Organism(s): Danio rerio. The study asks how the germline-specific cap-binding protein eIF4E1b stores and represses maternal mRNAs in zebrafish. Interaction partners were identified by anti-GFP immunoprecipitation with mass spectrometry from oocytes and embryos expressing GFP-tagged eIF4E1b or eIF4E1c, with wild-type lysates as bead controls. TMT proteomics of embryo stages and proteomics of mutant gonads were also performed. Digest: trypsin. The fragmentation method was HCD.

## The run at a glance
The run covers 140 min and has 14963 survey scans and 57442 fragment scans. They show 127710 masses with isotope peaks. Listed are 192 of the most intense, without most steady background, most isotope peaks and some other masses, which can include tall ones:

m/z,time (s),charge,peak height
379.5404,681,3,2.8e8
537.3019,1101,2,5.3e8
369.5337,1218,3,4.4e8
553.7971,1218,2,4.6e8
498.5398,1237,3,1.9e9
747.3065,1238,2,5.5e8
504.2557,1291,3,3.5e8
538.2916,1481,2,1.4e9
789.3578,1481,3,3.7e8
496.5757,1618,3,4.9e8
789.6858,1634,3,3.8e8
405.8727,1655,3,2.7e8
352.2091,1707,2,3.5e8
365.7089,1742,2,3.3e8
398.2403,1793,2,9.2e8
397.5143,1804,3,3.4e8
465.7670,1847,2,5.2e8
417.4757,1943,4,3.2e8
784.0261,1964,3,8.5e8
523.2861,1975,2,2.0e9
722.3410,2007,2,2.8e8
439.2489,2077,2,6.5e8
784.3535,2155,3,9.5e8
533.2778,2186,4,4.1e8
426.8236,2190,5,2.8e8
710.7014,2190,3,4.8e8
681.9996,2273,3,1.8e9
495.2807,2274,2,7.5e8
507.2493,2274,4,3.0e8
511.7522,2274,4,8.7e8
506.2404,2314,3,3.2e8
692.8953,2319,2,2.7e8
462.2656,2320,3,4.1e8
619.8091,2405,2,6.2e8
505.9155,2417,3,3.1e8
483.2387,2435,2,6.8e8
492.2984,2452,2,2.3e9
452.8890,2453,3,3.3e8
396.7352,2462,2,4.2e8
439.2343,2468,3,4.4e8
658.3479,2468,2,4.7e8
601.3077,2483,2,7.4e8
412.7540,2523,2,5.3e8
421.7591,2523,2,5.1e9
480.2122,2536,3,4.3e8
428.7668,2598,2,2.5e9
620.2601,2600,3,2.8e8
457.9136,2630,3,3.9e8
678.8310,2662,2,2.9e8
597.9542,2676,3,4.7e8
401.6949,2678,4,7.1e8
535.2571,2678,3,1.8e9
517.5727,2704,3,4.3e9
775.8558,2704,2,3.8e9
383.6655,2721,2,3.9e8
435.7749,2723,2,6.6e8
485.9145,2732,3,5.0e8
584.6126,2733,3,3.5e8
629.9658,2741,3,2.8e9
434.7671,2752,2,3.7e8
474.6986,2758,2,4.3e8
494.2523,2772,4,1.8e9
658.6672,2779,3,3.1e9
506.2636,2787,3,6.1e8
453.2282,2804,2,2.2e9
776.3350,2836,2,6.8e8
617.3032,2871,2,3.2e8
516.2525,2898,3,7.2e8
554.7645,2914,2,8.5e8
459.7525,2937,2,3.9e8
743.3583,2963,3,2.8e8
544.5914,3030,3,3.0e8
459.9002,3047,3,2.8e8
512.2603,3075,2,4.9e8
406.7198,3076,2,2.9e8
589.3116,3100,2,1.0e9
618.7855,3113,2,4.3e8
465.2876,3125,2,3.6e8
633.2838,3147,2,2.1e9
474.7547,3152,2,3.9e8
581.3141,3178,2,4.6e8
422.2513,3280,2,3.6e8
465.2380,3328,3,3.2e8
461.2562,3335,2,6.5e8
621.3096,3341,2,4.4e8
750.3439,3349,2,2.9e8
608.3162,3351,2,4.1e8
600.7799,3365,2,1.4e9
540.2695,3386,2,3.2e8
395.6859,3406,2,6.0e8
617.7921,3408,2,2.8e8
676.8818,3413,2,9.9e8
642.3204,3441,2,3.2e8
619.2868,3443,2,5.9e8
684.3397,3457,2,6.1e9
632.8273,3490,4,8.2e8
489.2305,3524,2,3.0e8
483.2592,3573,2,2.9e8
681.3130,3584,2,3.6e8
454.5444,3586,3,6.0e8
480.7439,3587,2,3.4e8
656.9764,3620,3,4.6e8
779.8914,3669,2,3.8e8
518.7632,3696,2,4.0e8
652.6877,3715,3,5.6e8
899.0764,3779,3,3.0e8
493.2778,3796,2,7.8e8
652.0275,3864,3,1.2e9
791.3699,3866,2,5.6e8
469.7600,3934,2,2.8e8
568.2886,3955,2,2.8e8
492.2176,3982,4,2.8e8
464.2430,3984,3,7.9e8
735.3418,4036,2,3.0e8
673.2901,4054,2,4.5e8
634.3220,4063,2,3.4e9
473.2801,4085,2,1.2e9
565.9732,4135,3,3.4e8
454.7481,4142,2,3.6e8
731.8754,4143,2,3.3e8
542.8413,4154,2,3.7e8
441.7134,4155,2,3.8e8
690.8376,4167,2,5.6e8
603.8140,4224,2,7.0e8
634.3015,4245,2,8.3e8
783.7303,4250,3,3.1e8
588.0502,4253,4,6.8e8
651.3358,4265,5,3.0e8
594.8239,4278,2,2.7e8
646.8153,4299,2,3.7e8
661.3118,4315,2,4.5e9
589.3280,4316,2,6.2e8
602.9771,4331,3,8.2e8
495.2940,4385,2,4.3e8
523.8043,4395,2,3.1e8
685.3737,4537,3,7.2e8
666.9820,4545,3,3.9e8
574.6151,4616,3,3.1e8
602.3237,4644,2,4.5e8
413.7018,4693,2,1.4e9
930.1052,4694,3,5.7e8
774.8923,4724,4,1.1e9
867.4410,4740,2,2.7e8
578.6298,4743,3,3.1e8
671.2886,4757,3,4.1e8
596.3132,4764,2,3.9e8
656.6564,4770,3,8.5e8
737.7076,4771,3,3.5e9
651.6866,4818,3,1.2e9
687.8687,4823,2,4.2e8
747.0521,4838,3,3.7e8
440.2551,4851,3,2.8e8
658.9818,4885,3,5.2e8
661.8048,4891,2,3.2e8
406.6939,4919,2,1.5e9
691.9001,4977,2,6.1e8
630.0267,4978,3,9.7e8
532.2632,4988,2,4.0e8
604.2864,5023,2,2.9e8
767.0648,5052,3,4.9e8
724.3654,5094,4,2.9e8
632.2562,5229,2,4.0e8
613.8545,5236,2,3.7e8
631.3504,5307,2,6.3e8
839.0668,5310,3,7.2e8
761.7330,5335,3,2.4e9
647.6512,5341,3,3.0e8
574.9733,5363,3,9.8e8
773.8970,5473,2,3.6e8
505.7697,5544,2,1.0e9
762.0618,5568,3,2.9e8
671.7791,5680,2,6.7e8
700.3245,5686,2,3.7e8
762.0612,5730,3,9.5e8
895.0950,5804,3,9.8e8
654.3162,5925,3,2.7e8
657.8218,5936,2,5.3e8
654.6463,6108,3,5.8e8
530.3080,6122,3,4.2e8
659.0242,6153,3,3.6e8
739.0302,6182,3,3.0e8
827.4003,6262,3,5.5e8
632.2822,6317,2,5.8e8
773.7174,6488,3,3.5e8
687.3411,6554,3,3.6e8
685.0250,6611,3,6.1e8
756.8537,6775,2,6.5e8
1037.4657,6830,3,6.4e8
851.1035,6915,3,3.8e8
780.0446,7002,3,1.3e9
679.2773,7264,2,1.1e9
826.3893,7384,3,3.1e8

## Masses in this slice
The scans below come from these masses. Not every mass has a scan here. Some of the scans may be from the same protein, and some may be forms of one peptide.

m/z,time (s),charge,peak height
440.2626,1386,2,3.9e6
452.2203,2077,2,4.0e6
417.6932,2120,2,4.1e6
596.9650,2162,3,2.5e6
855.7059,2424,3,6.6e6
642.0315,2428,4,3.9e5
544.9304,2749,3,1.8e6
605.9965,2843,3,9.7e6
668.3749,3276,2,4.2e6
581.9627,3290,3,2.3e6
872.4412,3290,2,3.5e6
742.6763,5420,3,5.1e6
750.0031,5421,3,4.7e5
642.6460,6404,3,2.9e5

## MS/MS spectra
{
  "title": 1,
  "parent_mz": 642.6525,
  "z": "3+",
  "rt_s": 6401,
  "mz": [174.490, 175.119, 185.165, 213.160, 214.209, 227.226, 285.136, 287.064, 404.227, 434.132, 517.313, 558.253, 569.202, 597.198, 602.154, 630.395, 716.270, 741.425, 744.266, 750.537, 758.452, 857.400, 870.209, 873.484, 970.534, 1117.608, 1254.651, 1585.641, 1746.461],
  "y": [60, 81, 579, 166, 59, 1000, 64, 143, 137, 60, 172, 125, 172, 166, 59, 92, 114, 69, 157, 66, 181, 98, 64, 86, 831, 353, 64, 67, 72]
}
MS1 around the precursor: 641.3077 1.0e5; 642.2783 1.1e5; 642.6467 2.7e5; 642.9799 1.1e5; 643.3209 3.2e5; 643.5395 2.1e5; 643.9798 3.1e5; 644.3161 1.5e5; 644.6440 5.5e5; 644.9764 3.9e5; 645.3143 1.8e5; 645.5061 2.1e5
Hits:
- VLFYC[+45.9877]HFPDQLLTQR: 90%
Peak assignments: 175.119 y1 | 185.165 a2 | 213.160 b2 | 285.136 HF internal | 287.064 C[+45.9877]H internal | 404.227 y3 | 434.132 C[+45.9877]HF internal | 517.313 y4 | 597.198 FYC[+45.9877]H internal | 630.395 y5 | 741.425 y6-NH3 | 758.452 y6 | 857.400 y13++ | 873.484 y7 | 970.534 y8 | 1117.608 y9

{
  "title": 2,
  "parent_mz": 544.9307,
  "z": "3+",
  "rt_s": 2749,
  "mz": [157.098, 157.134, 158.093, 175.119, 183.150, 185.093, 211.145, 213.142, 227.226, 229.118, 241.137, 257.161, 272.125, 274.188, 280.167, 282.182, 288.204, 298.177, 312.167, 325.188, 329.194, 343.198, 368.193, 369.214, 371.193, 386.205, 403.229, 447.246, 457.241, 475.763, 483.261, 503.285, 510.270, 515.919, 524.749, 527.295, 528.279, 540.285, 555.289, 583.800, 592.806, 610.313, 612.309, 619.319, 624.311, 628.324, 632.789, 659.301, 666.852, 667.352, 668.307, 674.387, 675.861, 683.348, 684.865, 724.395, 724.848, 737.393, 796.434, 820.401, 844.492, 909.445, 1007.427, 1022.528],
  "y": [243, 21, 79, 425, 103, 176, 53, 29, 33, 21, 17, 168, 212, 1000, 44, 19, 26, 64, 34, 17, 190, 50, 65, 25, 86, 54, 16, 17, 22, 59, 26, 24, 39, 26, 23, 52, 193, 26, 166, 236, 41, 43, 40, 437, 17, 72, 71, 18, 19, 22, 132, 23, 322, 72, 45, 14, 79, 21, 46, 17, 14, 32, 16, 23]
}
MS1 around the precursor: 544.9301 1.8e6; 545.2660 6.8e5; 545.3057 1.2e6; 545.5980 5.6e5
Hits:
- SPLASEGRLS(ph)PEPGR: 95%
Peak assignments: 157.098 a2 | 158.093 y1-NH3 | 175.119 y1 | 183.150 PL-CO internal | 185.093 b2 | 211.145 PL internal | 280.167 b3-H2O | 282.182 PLA internal | 298.177 b3 | 312.167 y3-NH3 | 329.194 y3 | 369.214 b4 | 447.246 b9-H2O++ | 475.763 y9-H3PO4++ | 515.919 y14+++ | 524.749 y9++ | 540.285 y10-H3PO4++ | 555.289 y5 | 583.800 y11-H3PO4++ | 619.319 y12-H3PO4++ | 632.789 y11++ | 659.301 y12-H2O++ | 668.307 y12++ | 675.861 y13-H3PO4++ | 724.848 y13++ | 737.393 y7-H3PO4

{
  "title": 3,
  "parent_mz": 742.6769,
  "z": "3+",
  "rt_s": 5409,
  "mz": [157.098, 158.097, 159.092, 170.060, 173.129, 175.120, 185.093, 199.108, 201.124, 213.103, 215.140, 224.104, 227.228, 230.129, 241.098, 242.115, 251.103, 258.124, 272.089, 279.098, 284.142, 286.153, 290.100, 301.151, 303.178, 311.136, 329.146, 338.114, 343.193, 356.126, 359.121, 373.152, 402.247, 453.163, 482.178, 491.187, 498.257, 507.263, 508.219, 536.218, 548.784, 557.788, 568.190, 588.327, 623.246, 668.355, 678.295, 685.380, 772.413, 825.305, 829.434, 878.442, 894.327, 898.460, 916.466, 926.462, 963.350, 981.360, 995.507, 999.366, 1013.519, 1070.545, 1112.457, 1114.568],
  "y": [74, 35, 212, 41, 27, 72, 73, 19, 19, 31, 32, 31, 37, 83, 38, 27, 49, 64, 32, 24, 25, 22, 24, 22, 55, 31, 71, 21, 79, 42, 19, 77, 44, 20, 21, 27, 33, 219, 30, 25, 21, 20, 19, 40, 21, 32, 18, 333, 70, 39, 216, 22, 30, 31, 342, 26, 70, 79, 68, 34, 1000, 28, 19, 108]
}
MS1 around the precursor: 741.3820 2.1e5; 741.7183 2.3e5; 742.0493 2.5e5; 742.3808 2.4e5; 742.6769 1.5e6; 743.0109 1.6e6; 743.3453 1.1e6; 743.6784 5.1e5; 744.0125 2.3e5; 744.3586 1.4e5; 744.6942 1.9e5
Hits:
- WADYSSDSSLTPSGSPWVQR: 99%
Peak assignments: 157.098 PS-CO internal | 159.092 imm W | 173.129 SL-CO internal | 175.120 y1 | 185.093 PS internal | 199.108 TP internal | 201.124 SL internal | 215.140 LT internal | 224.104 PSG-H2O internal | 230.129 a2 | 242.115 PSG internal | 251.103 YS internal | 258.124 b2 | 272.089 SSD-H2O internal | 279.098 DY internal | 284.142 PW internal | 286.153 y2-NH3 | 290.100 SSD internal | 303.178 y2 | 329.146 PSGS internal | 343.193 y5++ | 373.152 b3 | 402.247 y3 | 453.163 DYSS internal | 498.257 y9-H2O++ | 507.263 y9++ | 508.219 a4 | 536.218 b4 | 548.784 y10-H2O++ | 557.788 y10++ | 588.327 y4 | 623.246 b5 | 668.355 y5-NH3 | 685.380 y5 | 772.413 y6 | 825.305 b7 | 829.434 y7 | 894.327 b8-H2O | 898.460 y8-H2O | 916.466 y8 | 981.360 b9-H2O | 995.507 y9-H2O | 999.366 b9 | 1013.519 y9 | 1112.457 b10 | 1114.568 y10

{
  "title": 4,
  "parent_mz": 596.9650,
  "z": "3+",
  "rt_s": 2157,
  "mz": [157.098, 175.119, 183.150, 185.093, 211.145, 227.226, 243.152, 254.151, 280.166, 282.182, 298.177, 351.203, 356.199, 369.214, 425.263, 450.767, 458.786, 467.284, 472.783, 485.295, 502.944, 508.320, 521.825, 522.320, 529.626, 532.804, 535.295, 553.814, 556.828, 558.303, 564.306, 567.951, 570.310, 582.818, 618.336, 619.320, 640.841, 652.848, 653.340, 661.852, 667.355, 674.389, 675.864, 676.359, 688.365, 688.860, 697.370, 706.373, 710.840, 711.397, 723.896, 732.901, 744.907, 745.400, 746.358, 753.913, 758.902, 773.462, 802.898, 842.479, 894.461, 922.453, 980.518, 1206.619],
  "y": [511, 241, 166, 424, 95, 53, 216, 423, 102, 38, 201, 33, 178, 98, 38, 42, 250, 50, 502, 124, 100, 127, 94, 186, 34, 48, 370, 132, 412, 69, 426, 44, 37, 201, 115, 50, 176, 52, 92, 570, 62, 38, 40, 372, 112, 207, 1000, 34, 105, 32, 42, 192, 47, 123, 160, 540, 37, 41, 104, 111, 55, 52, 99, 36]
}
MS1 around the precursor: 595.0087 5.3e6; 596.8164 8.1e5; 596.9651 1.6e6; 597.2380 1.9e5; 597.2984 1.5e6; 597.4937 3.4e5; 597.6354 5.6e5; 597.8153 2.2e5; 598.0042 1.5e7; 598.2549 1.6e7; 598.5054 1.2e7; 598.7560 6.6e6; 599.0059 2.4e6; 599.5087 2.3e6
Against scan 2, the neutral mass is about 156.10 Da heavier. Shared peaks include scan 2's b2, b3, b4 and y1. Moved by the same mass, divided by the ion's charge: that scan's y3 to 485.295 (y4 here), y5 to 711.397 (y6 here), y11++ to 710.840 (y12++ here), y12++ to 746.358 (y13++ here), y13++ to 802.898 (y14++ here).
Hits:
- SPLASEGRLS(ph)PEPGRR: 95%
Peak assignments: 157.098 a2 | 175.119 y1 | 183.150 PL-CO internal | 185.093 b2 | 211.145 PL internal | 243.152 y4++ | 280.166 b3-H2O | 282.182 PLA internal | 298.177 b3 | 351.203 b4-H2O | 356.199 y6++ | 369.214 b4 | 467.284 y4-H2O | 485.295 y4 | 553.814 y10-H3PO4++ | 564.306 parent-H3PO4+++ | 567.951 y15+++ | 618.336 y11-H3PO4++ | 661.852 y12-H3PO4++ | 697.370 y13-H3PO4++ | 710.840 y12++ | 711.397 y6 | 746.358 y13++ | 753.913 y14-H3PO4++ | 758.902 b15-H3PO4++ | 802.898 y14++ | 980.518 b10-H3PO4 | 1206.619 b12-H3PO4

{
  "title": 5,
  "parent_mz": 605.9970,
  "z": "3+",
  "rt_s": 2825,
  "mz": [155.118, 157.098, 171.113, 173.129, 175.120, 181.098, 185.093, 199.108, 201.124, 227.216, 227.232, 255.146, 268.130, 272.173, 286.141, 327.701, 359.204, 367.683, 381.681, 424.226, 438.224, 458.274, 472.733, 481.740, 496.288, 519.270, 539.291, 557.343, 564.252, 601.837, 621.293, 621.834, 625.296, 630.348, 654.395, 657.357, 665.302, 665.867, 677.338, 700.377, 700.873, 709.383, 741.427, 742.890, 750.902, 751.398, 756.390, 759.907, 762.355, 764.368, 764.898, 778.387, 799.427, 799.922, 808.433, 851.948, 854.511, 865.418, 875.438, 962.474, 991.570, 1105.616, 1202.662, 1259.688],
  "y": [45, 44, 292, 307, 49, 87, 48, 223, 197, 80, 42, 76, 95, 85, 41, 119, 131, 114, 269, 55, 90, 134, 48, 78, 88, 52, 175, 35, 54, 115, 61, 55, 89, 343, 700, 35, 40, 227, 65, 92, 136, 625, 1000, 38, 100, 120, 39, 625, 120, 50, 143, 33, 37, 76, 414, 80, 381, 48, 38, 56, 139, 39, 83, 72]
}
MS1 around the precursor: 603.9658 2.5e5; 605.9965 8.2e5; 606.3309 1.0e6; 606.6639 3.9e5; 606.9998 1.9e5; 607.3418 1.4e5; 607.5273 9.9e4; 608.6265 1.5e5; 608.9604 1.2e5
Hits:
- LSPTSAGPNHLSPVVSPR: 99%
Peak assignments: 157.098 SP-CO internal | 171.113 PT-CO internal | 173.129 a2 | 175.120 y1 | 181.098 PT-H2O internal | 185.093 SP internal | 199.108 PT internal | 201.124 b2 | 255.146 y2-NH3 | 268.130 SPT-H2O internal | 272.173 y2 | 286.141 SPT internal | 327.701 y6++ | 359.204 y3 | 458.274 y4 | 472.733 b10-H2O++ | 481.740 b10++ | 496.288 y9++ | 539.291 y16+++ | 557.343 y5 | 601.837 y11++ | 621.834 y12-NH3++ | 630.348 y12++ | 654.395 y6 | 657.357 y13-NH3++ | 665.867 y13++ | 700.377 y14-H2O++ | 700.873 y14-NH3++ | 709.383 y14++ | 741.427 y7 | 750.902 y15-H2O++ | 751.398 y15-NH3++ | 759.907 y15++ | 799.427 y16-H2O++ | 799.922 y16-NH3++ | 808.433 y16++ | 851.948 y17++ | 854.511 y8 | 962.474 b10 | 991.570 y9 | 1105.616 y10 | 1202.662 y11 | 1259.688 y12

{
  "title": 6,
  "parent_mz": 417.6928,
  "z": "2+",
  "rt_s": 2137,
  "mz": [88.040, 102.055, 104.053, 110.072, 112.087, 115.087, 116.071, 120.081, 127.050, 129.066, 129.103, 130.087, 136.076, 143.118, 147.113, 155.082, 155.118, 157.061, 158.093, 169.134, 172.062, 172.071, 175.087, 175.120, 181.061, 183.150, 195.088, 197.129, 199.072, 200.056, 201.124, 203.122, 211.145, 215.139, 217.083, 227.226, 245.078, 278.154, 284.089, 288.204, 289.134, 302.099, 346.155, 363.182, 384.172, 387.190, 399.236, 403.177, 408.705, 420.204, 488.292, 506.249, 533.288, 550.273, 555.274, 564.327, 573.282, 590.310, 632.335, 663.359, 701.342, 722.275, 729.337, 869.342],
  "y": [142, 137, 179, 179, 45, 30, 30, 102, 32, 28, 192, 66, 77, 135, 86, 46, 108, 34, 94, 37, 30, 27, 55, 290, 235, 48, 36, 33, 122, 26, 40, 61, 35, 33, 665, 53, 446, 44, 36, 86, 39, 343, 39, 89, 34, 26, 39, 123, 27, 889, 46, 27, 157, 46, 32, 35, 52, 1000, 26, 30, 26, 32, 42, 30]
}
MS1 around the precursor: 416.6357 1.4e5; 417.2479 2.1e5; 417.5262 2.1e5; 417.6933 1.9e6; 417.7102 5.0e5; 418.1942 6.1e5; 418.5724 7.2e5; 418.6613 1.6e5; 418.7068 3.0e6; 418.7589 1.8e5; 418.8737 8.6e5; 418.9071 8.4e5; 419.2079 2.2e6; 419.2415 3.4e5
Hits:
- DEGIGGMR: 99%
Peak assignments: 88.040 a1 | 102.055 imm E | 104.053 imm M | 112.087 imm R-NH3 | 158.093 y1-NH3 | 175.120 y1 | 217.083 a2 | 245.078 b2 | 284.089 b3-H2O | 289.134 y2-NH3 | 302.099 b3 | 346.155 y3-NH3 | 363.182 y3 | 403.177 y4-NH3 | 420.204 y4 | 533.288 y5 | 573.282 y6-NH3 | 590.310 y6 | 701.342 y7-H2O

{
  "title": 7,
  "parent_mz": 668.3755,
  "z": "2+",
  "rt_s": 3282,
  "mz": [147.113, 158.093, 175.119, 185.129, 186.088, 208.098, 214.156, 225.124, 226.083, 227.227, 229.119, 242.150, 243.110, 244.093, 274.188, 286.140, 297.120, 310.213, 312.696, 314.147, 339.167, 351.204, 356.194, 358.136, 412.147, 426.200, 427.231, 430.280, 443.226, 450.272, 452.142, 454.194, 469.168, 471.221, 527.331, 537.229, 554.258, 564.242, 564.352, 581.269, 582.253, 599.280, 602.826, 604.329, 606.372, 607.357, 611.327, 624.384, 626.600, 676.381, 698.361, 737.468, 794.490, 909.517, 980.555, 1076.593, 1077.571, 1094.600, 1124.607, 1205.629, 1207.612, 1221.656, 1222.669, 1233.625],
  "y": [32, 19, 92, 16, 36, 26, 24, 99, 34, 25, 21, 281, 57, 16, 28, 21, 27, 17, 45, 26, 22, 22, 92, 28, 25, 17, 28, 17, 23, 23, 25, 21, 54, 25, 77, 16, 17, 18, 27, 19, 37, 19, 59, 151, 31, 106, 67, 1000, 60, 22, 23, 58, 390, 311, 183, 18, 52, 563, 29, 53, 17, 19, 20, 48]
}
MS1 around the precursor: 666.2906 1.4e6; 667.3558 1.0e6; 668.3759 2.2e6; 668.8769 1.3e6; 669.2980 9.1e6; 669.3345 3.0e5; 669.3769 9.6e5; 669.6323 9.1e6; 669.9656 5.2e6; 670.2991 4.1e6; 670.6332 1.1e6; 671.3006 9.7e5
Hits:
- IQNADGLPPGVVR: 99%
Peak assignments: 158.093 y1-NH3 | 175.119 y1 | 186.088 NA internal | 214.156 a2 | 225.124 b2-NH3 | 242.150 b2 | 243.110 QN internal | 244.093 ADG internal | 274.188 y2 | 286.140 DGL internal | 312.696 y6++ | 314.147 QNA internal | 339.167 b3-NH3 | 351.204 PPGV internal | 356.194 b3 | 358.136 NADG internal | 427.231 b4 | 430.280 y4 | 450.272 PPGVV internal | 527.331 y5 | 581.269 b6-H2O | 582.253 b6-NH3 | 599.280 b6 | 602.826 y12-H2O++ | 607.357 y6-NH3 | 624.384 y6 | 737.468 y7 | 794.490 y8 | 909.517 y9 | 980.555 y10 | 1076.593 y11-H2O | 1077.571 y11-NH3 | 1094.600 y11 | 1205.629 y12-NH3

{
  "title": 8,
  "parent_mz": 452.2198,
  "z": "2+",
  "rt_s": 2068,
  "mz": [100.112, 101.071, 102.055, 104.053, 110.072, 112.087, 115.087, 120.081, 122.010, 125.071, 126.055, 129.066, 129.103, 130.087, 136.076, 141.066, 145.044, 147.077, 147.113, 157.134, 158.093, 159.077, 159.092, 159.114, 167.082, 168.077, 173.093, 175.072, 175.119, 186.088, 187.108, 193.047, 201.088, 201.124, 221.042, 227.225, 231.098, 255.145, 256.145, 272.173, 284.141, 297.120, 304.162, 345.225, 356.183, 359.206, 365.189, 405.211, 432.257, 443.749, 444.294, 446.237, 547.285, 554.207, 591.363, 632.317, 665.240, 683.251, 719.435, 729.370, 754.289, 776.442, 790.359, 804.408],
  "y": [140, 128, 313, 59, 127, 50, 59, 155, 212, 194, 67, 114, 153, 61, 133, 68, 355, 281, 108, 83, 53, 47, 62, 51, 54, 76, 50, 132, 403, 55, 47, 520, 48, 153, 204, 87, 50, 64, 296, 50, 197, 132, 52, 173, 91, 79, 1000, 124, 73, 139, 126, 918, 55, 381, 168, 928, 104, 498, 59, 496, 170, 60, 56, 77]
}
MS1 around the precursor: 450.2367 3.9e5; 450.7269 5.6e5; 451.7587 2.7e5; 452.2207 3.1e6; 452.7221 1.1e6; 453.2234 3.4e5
Hits:
- SSPWSSPR: 99%
Peak assignments: 112.087 imm R-NH3 | 147.077 a2 | 158.093 y1-NH3 | 159.092 imm W | 175.072 b2 | 175.119 y1 | 255.145 y2-NH3 | 272.173 y2 | 356.183 y6-H2O++ | 359.206 y3 | 365.189 y6++ | 446.237 y4 | 632.317 y5 | 729.370 y6
Probably co-isolated: QGQFVAVR [z=2] - 186.088 b2 | 345.225 y3 | 444.294 y4 | 591.363 y5 | 776.442 y7

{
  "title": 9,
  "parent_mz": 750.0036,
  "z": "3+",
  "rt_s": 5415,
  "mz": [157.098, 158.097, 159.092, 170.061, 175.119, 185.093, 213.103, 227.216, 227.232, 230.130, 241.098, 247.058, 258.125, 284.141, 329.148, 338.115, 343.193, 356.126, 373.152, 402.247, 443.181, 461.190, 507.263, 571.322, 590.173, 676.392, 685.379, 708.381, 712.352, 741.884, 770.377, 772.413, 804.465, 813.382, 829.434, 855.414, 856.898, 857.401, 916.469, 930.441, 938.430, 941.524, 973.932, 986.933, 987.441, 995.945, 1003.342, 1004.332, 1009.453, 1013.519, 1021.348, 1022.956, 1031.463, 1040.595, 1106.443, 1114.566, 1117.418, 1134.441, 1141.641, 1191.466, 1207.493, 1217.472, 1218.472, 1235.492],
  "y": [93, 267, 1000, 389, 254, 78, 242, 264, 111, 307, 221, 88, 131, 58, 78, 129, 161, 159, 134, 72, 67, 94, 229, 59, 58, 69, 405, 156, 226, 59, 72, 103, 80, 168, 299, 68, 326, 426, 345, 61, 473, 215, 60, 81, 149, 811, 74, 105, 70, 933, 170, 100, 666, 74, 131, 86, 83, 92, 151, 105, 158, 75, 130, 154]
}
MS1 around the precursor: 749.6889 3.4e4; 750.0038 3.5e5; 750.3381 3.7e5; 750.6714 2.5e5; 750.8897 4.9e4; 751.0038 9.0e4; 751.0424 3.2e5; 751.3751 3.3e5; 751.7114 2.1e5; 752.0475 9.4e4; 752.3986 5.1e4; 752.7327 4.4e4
Against scan 3, the neutral mass is about 21.98 Da heavier. Shared peaks include scan 3's y5, y5++, y6, y7, y8, y9, y9++ and y10. Shifted by that mass: that scan's b9 to 1021.348, b10 to 1134.441.
Hits:
- WADYSSDSSLTPSGSPWVQR + a sodium ion in place of a proton (+21.982 Da) (site open): 90%
Peak assignments: 157.098 PS-CO internal | 159.092 imm W | 175.119 y1 | 185.093 PS internal | 230.130 a2 | 258.125 b2 | 284.141 PW internal | 329.148 PSGS internal | 343.193 y5++ | 373.152 b3 | 402.247 y3 | 507.263 y9++ | 685.379 y5 | 772.413 y6 | 813.382 y15++ | 829.434 y7 | 856.898 y16++ | 857.401 y16++ 13C | 916.469 y8 | 938.430 y17++ | 986.933 y18-H2O++ | 987.441 y18-H2O++ 13C | 995.945 y18++ | 1003.342 b9-H2O | 1013.519 y9 | 1021.348 b9 | 1022.956 y19-NH3++ | 1031.463 y19++ | 1106.443 a10 | 1114.566 y10 | 1134.441 b10 | 1207.493 a11 | 1217.472 b11-H2O | 1235.492 b11

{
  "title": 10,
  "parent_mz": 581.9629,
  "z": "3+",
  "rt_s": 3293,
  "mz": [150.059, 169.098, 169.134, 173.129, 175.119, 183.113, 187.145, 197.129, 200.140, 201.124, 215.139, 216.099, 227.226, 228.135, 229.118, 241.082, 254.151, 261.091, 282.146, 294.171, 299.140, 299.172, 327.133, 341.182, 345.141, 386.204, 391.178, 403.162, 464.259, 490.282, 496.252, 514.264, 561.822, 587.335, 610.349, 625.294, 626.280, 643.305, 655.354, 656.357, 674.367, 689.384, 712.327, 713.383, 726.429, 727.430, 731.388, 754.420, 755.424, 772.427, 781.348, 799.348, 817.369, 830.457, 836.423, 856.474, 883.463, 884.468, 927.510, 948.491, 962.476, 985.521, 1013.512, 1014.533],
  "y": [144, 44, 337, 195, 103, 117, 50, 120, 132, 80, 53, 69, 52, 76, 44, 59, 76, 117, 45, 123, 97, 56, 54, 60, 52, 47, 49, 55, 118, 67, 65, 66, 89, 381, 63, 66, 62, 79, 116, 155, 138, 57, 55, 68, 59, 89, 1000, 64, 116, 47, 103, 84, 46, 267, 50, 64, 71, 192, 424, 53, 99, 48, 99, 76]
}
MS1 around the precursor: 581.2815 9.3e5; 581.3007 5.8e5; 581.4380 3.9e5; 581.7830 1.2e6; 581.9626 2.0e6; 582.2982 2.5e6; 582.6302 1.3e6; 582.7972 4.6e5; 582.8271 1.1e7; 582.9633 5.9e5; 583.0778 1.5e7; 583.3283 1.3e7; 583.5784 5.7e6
Hits:
- QVASQESSPVGSPMLAR: 99%
Peak assignments: 169.134 PV-CO internal | 175.119 y1 | 197.129 PV internal | 200.140 a2 | 216.099 SQ internal | 228.135 b2 | 254.151 PVG internal | 282.146 b3-NH3 | 294.171 y5++ | 299.172 b3 | 327.133 SQE-H2O internal | 341.182 SPVG internal | 345.141 SQE internal | 386.204 b4 | 464.259 y9++ | 490.282 y4 | 496.252 b5-H2O | 514.264 b5 | 587.335 y5 | 625.294 b6-H2O | 626.280 b6-NH3 | 643.305 b6 | 656.357 y6-H2O | 674.367 y6 | 712.327 b7-H2O | 713.383 y7-H2O | 731.388 y7 | 817.369 b8 | 830.457 y8 | 927.510 y9 | 1014.533 y10

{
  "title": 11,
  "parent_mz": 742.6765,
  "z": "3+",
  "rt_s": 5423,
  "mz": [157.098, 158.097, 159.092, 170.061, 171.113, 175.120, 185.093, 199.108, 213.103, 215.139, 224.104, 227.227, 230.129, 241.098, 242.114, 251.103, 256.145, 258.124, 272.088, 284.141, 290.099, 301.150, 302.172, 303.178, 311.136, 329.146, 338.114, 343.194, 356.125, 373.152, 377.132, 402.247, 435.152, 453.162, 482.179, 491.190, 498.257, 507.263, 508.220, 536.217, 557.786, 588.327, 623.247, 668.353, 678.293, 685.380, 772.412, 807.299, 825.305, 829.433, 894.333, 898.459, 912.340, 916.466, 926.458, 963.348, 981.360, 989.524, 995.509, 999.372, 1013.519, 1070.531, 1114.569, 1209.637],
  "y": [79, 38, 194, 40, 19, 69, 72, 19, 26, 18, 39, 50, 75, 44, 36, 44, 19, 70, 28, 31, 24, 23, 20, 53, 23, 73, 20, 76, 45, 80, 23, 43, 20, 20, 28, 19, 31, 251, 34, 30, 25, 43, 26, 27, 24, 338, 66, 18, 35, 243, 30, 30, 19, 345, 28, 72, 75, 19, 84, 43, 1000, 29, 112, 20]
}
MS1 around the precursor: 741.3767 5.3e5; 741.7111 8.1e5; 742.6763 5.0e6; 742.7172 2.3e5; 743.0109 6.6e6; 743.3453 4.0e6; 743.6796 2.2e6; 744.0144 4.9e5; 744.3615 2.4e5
Same precursor as scan 3 and at about the same time. The peaks in common include that scan's y5++, y6, y7, y8, y9, y9++, y10 and y10++.
Hits:
- WADYSSDSSLTPSGSPWVQR: 99%
Peak assignments: 157.098 PS-CO internal | 159.092 imm W | 171.113 TP-CO internal | 175.120 y1 | 185.093 PS internal | 199.108 TP internal | 215.139 LT internal | 224.104 PSG-H2O internal | 230.129 a2 | 242.114 PSG internal | 251.103 YS internal | 256.145 PW-CO internal | 258.124 b2 | 272.088 SSD-H2O internal | 284.141 PW internal | 290.099 SSD internal | 302.172 SLT internal | 303.178 y2 | 329.146 PSGS internal | 343.194 y5++ | 373.152 b3 | 377.132 SSDS internal | 402.247 y3 | 453.162 DYSS internal | 498.257 y9-H2O++ | 507.263 y9++ | 508.220 a4 | 536.217 b4 | 557.786 y10++ | 588.327 y4 | 623.247 b5 | 668.353 y5-NH3 | 685.380 y5 | 772.412 y6 | 807.299 b7-H2O | 825.305 b7 | 829.433 y7 | 894.333 b8-H2O | 898.459 y8-H2O | 912.340 b8 | 916.466 y8 | 981.360 b9-H2O | 995.509 y9-H2O | 999.372 b9 | 1013.519 y9 | 1114.569 y10 | 1209.637 y11-H2O

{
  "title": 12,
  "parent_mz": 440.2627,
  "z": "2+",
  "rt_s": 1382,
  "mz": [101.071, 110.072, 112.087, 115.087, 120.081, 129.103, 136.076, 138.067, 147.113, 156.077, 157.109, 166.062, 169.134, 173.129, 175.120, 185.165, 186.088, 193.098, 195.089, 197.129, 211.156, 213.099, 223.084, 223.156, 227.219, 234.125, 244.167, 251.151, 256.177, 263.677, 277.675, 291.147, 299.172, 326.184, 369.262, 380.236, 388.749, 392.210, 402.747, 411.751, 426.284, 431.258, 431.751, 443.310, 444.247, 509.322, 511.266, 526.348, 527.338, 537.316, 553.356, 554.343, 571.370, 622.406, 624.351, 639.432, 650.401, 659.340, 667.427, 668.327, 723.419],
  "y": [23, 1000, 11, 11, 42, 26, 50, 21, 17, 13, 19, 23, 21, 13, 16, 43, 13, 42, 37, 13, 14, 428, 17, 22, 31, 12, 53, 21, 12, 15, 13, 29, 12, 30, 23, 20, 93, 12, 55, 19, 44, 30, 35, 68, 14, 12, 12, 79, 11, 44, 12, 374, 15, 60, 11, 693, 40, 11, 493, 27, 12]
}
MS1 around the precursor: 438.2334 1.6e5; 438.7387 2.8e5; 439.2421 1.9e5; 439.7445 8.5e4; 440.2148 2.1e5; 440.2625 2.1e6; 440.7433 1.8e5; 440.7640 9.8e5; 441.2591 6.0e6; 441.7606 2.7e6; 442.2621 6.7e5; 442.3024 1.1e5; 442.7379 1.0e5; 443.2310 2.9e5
Hits: not identified

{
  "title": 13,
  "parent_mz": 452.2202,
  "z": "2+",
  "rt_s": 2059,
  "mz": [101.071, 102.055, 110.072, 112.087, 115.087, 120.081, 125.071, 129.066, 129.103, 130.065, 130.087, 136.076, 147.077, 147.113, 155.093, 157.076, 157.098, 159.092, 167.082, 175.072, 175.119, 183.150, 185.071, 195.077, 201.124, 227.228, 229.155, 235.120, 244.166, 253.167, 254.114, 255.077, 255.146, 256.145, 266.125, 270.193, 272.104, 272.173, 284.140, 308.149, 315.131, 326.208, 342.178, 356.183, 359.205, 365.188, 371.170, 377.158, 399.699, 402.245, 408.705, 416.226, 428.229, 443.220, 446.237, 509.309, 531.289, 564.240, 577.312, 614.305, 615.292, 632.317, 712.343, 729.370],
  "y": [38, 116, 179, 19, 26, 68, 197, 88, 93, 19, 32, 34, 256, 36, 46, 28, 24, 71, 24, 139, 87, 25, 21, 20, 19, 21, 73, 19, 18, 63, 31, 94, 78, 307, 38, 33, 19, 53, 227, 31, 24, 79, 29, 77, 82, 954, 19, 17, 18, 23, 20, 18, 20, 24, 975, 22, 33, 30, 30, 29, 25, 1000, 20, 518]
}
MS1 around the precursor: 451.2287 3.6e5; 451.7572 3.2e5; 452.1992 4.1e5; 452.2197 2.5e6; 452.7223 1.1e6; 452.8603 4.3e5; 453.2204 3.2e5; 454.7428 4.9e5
The same precursor as scan 8 and at about the same time. The peaks in common include that scan's b2, y1, y2, y3, y4, y5, y6 and y6++.
Hits:
- SSPWSSPR: 99%
Peak assignments: 112.087 imm R-NH3 | 147.077 a2 | 159.092 imm W | 175.072 b2 | 175.119 y1 | 254.114 b3-H2O | 255.146 y2-NH3 | 256.145 PW-CO internal | 272.173 y2 | 284.140 PW internal | 308.149 y5-NH3++ | 342.178 y3-NH3 | 356.183 y6-H2O++ | 359.205 y3 | 365.188 y6++ | 371.170 SPW internal | 399.699 y7-H2O++ | 408.705 y7++ | 428.229 y4-H2O | 443.220 parent-H2O++ | 446.237 y4 | 614.305 y5-H2O | 615.292 y5-NH3 | 632.317 y5 | 712.343 y6-NH3 | 729.370 y6

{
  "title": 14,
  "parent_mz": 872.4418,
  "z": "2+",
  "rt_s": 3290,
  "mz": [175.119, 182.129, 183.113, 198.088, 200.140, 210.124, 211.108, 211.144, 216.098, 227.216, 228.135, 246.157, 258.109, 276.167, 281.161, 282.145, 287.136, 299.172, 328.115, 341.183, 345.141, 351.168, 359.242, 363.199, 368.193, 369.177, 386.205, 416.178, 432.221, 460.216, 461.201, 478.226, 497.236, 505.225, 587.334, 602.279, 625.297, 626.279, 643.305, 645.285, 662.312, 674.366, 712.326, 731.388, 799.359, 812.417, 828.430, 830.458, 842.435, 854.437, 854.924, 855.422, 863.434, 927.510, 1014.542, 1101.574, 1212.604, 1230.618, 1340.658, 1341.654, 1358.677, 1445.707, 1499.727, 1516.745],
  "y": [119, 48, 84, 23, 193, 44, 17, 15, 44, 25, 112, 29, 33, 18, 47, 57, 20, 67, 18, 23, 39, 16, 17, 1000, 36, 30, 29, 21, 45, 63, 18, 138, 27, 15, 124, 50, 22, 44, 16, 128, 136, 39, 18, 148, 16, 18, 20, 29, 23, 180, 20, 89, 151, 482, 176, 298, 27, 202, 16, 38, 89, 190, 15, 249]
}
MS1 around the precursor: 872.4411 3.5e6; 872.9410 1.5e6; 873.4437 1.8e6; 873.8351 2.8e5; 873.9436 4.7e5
The same neutral mass as scan 10, in a different charge state and at about the same time. Shared peaks include that scan's b6, y1, y5, y6, y7, y8, y9 and y10.
Hits:
- QVASQESSPVGSPMLAR: 99%
Peak assignments: 175.119 y1 | 198.088 SQ-H2O internal | 200.140 a2 | 210.124 b2-H2O | 211.108 b2-NH3 | 216.098 SQ internal | 228.135 b2 | 246.157 y2 | 258.109 QE internal | 281.161 b3-H2O | 282.145 b3-NH3 | 287.136 ASQ internal | 299.172 b3 | 341.183 SPVG internal | 345.141 SQE internal | 359.242 y3 | 368.193 b4-H2O | 369.177 b4-NH3 | 386.205 b4 | 416.178 ASQE internal | 497.236 b5-NH3 | 587.334 y5 | 625.297 b6-H2O | 626.279 b6-NH3 | 643.305 b6 | 674.366 y6 | 712.326 b7-H2O | 731.388 y7 | 799.359 b8-H2O | 830.458 y8 | 863.434 parent-H2O++ | 927.510 y9 | 1014.542 y10 | 1101.574 y11 | 1212.604 y12-H2O | 1230.618 y12 | 1340.658 y13-H2O | 1341.654 y13-NH3 | 1358.677 y13 | 1445.707 y14 | 1499.727 y15-NH3 | 1516.745 y15

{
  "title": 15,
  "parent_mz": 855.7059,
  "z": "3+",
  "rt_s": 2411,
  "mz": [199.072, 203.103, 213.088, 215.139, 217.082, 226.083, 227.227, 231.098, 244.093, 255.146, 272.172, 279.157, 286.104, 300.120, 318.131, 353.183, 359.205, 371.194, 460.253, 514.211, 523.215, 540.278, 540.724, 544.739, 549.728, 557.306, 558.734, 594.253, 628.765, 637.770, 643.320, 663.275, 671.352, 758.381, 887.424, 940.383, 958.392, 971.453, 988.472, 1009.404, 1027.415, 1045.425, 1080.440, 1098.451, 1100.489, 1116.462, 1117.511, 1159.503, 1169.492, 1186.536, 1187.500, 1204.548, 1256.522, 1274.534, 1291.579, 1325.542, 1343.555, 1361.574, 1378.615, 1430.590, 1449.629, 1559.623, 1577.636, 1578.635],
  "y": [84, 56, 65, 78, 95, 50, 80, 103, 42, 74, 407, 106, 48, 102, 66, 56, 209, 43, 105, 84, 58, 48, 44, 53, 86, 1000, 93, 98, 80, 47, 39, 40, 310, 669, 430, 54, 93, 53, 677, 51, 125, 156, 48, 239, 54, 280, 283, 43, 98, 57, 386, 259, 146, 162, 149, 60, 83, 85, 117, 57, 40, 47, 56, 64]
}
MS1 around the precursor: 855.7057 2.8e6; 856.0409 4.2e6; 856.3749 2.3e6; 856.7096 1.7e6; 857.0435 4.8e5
Hits:
- ELQYHGDDSAASSSETESNPTSPR: 99%
Peak assignments: 199.072 SE-H2O internal | 203.103 ET-CO internal | 213.088 ET-H2O internal | 215.139 a2 | 217.082 SE internal | 231.098 ET internal | 255.146 y2-NH3 | 272.172 y2 | 279.157 y5++ | 300.120 SET-H2O internal | 318.131 SET internal | 353.183 b3-H2O | 359.205 y3 | 371.194 b3 | 460.253 y4 | 514.211 b9-H2O++ | 523.215 b9++ | 540.278 y5-NH3 | 549.728 b10-H2O++ | 557.306 y5 | 558.734 b10++ | 594.253 b11++ | 628.765 b12-H2O++ | 637.770 b12++ | 671.352 y6 | 758.381 y7 | 887.424 y8 | 940.383 b8-H2O | 958.392 b8 | 971.453 y9-NH3 | 988.472 y9 | 1027.415 b9-H2O | 1045.425 b9 | 1098.451 b10-H2O | 1100.489 y10-NH3 | 1116.462 b10 | 1117.511 y10 | 1159.503 a11 | 1169.492 b11-H2O | 1186.536 y11-H2O | 1187.500 b11 | 1204.548 y11 | 1256.522 b12-H2O | 1274.534 b12 | 1291.579 y12 | 1343.555 b13-H2O | 1361.574 b13 | 1378.615 y13 | 1430.590 b14-H2O | 1559.623 b15-H2O | 1577.636 b15 | 1578.635 b15 13C

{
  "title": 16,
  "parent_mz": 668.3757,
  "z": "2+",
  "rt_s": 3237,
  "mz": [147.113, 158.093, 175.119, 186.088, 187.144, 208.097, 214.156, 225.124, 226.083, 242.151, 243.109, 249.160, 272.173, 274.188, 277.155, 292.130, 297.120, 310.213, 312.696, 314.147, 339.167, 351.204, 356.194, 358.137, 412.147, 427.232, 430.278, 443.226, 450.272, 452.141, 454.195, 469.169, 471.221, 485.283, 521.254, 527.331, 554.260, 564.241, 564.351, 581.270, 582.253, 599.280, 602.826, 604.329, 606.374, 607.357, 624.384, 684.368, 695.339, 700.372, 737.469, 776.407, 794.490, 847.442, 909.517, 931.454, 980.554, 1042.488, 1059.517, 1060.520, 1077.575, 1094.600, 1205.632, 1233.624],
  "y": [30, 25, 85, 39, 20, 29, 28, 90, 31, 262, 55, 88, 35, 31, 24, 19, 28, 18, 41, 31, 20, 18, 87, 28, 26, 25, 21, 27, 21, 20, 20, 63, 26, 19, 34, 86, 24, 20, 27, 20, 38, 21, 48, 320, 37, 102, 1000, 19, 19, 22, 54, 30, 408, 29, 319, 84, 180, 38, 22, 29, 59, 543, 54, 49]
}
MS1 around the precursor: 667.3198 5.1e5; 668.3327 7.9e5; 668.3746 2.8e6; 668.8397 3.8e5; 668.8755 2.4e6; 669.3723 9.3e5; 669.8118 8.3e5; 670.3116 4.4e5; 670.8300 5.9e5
Same precursor as scan 7. Recurring here: that scan's y5, y6, y6++, y7, y8, y9, y10 and y11.
Hits:
- IQNADGLPPGVVR: 99%
Peak assignments: 158.093 y1-NH3 | 175.119 y1 | 186.088 NA internal | 214.156 a2 | 225.124 b2-NH3 | 242.151 b2 | 243.109 QN internal | 274.188 y2 | 312.696 y6++ | 314.147 QNA internal | 339.167 b3-NH3 | 351.204 PPGV internal | 356.194 b3 | 358.137 NADG internal | 427.232 b4 | 430.278 y4 | 450.272 PPGVV internal | 527.331 y5 | 581.270 b6-H2O | 582.253 b6-NH3 | 599.280 b6 | 602.826 y12-H2O++ | 607.357 y6-NH3 | 624.384 y6 | 695.339 b7-NH3 | 737.469 y7 | 794.490 y8 | 909.517 y9 | 980.554 y10 | 1077.575 y11-NH3 | 1094.600 y11 | 1205.632 y12-NH3

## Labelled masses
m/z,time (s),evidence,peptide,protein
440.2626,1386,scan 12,not assigned,-
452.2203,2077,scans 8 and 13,SSPWSSPR,larp6a
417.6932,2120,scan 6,DEGIGGMR,larp6a
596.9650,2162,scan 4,SPLASEGRLS(ph)PEPGRR,larp6a
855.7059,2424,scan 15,ELQYHGDDSAASSSETESNPTSPR,larp6a
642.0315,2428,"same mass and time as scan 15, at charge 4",ELQYHGDDSAASSSETESNPTSPR,larp6a
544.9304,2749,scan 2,SPLASEGRLS(ph)PEPGR,larp6a
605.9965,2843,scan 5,LSPTSAGPNHLSPVVSPR,larp6a
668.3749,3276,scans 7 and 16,IQNADGLPPGVVR,larp6a
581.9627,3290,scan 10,QVASQESSPVGSPMLAR,larp6a
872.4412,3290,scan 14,QVASQESSPVGSPMLAR,larp6a
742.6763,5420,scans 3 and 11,WADYSSDSSLTPSGSPWVQR,larp6a
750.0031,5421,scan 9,WADYSSDSSLTPSGSPWVQR with a sodium ion in place of a proton (+21.982 Da); the site is not settled,larp6a
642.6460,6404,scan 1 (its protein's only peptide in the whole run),VLFYC[+45.9877]HFPDQLLTQR,alg2 (rests on one peptide)

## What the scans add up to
- Scans 2, 3, 4, 5, 6, 7, 8, 9, 10, 11, 13, 14, 15 and 16: 9 peptides of La ribonucleoprotein 6, translational regulator a (larp6a, Q6PHD4). These scans cover residues 299-306, 317-340, 351-376, 391-426, 429-445 and 447-459 of its 485 residues.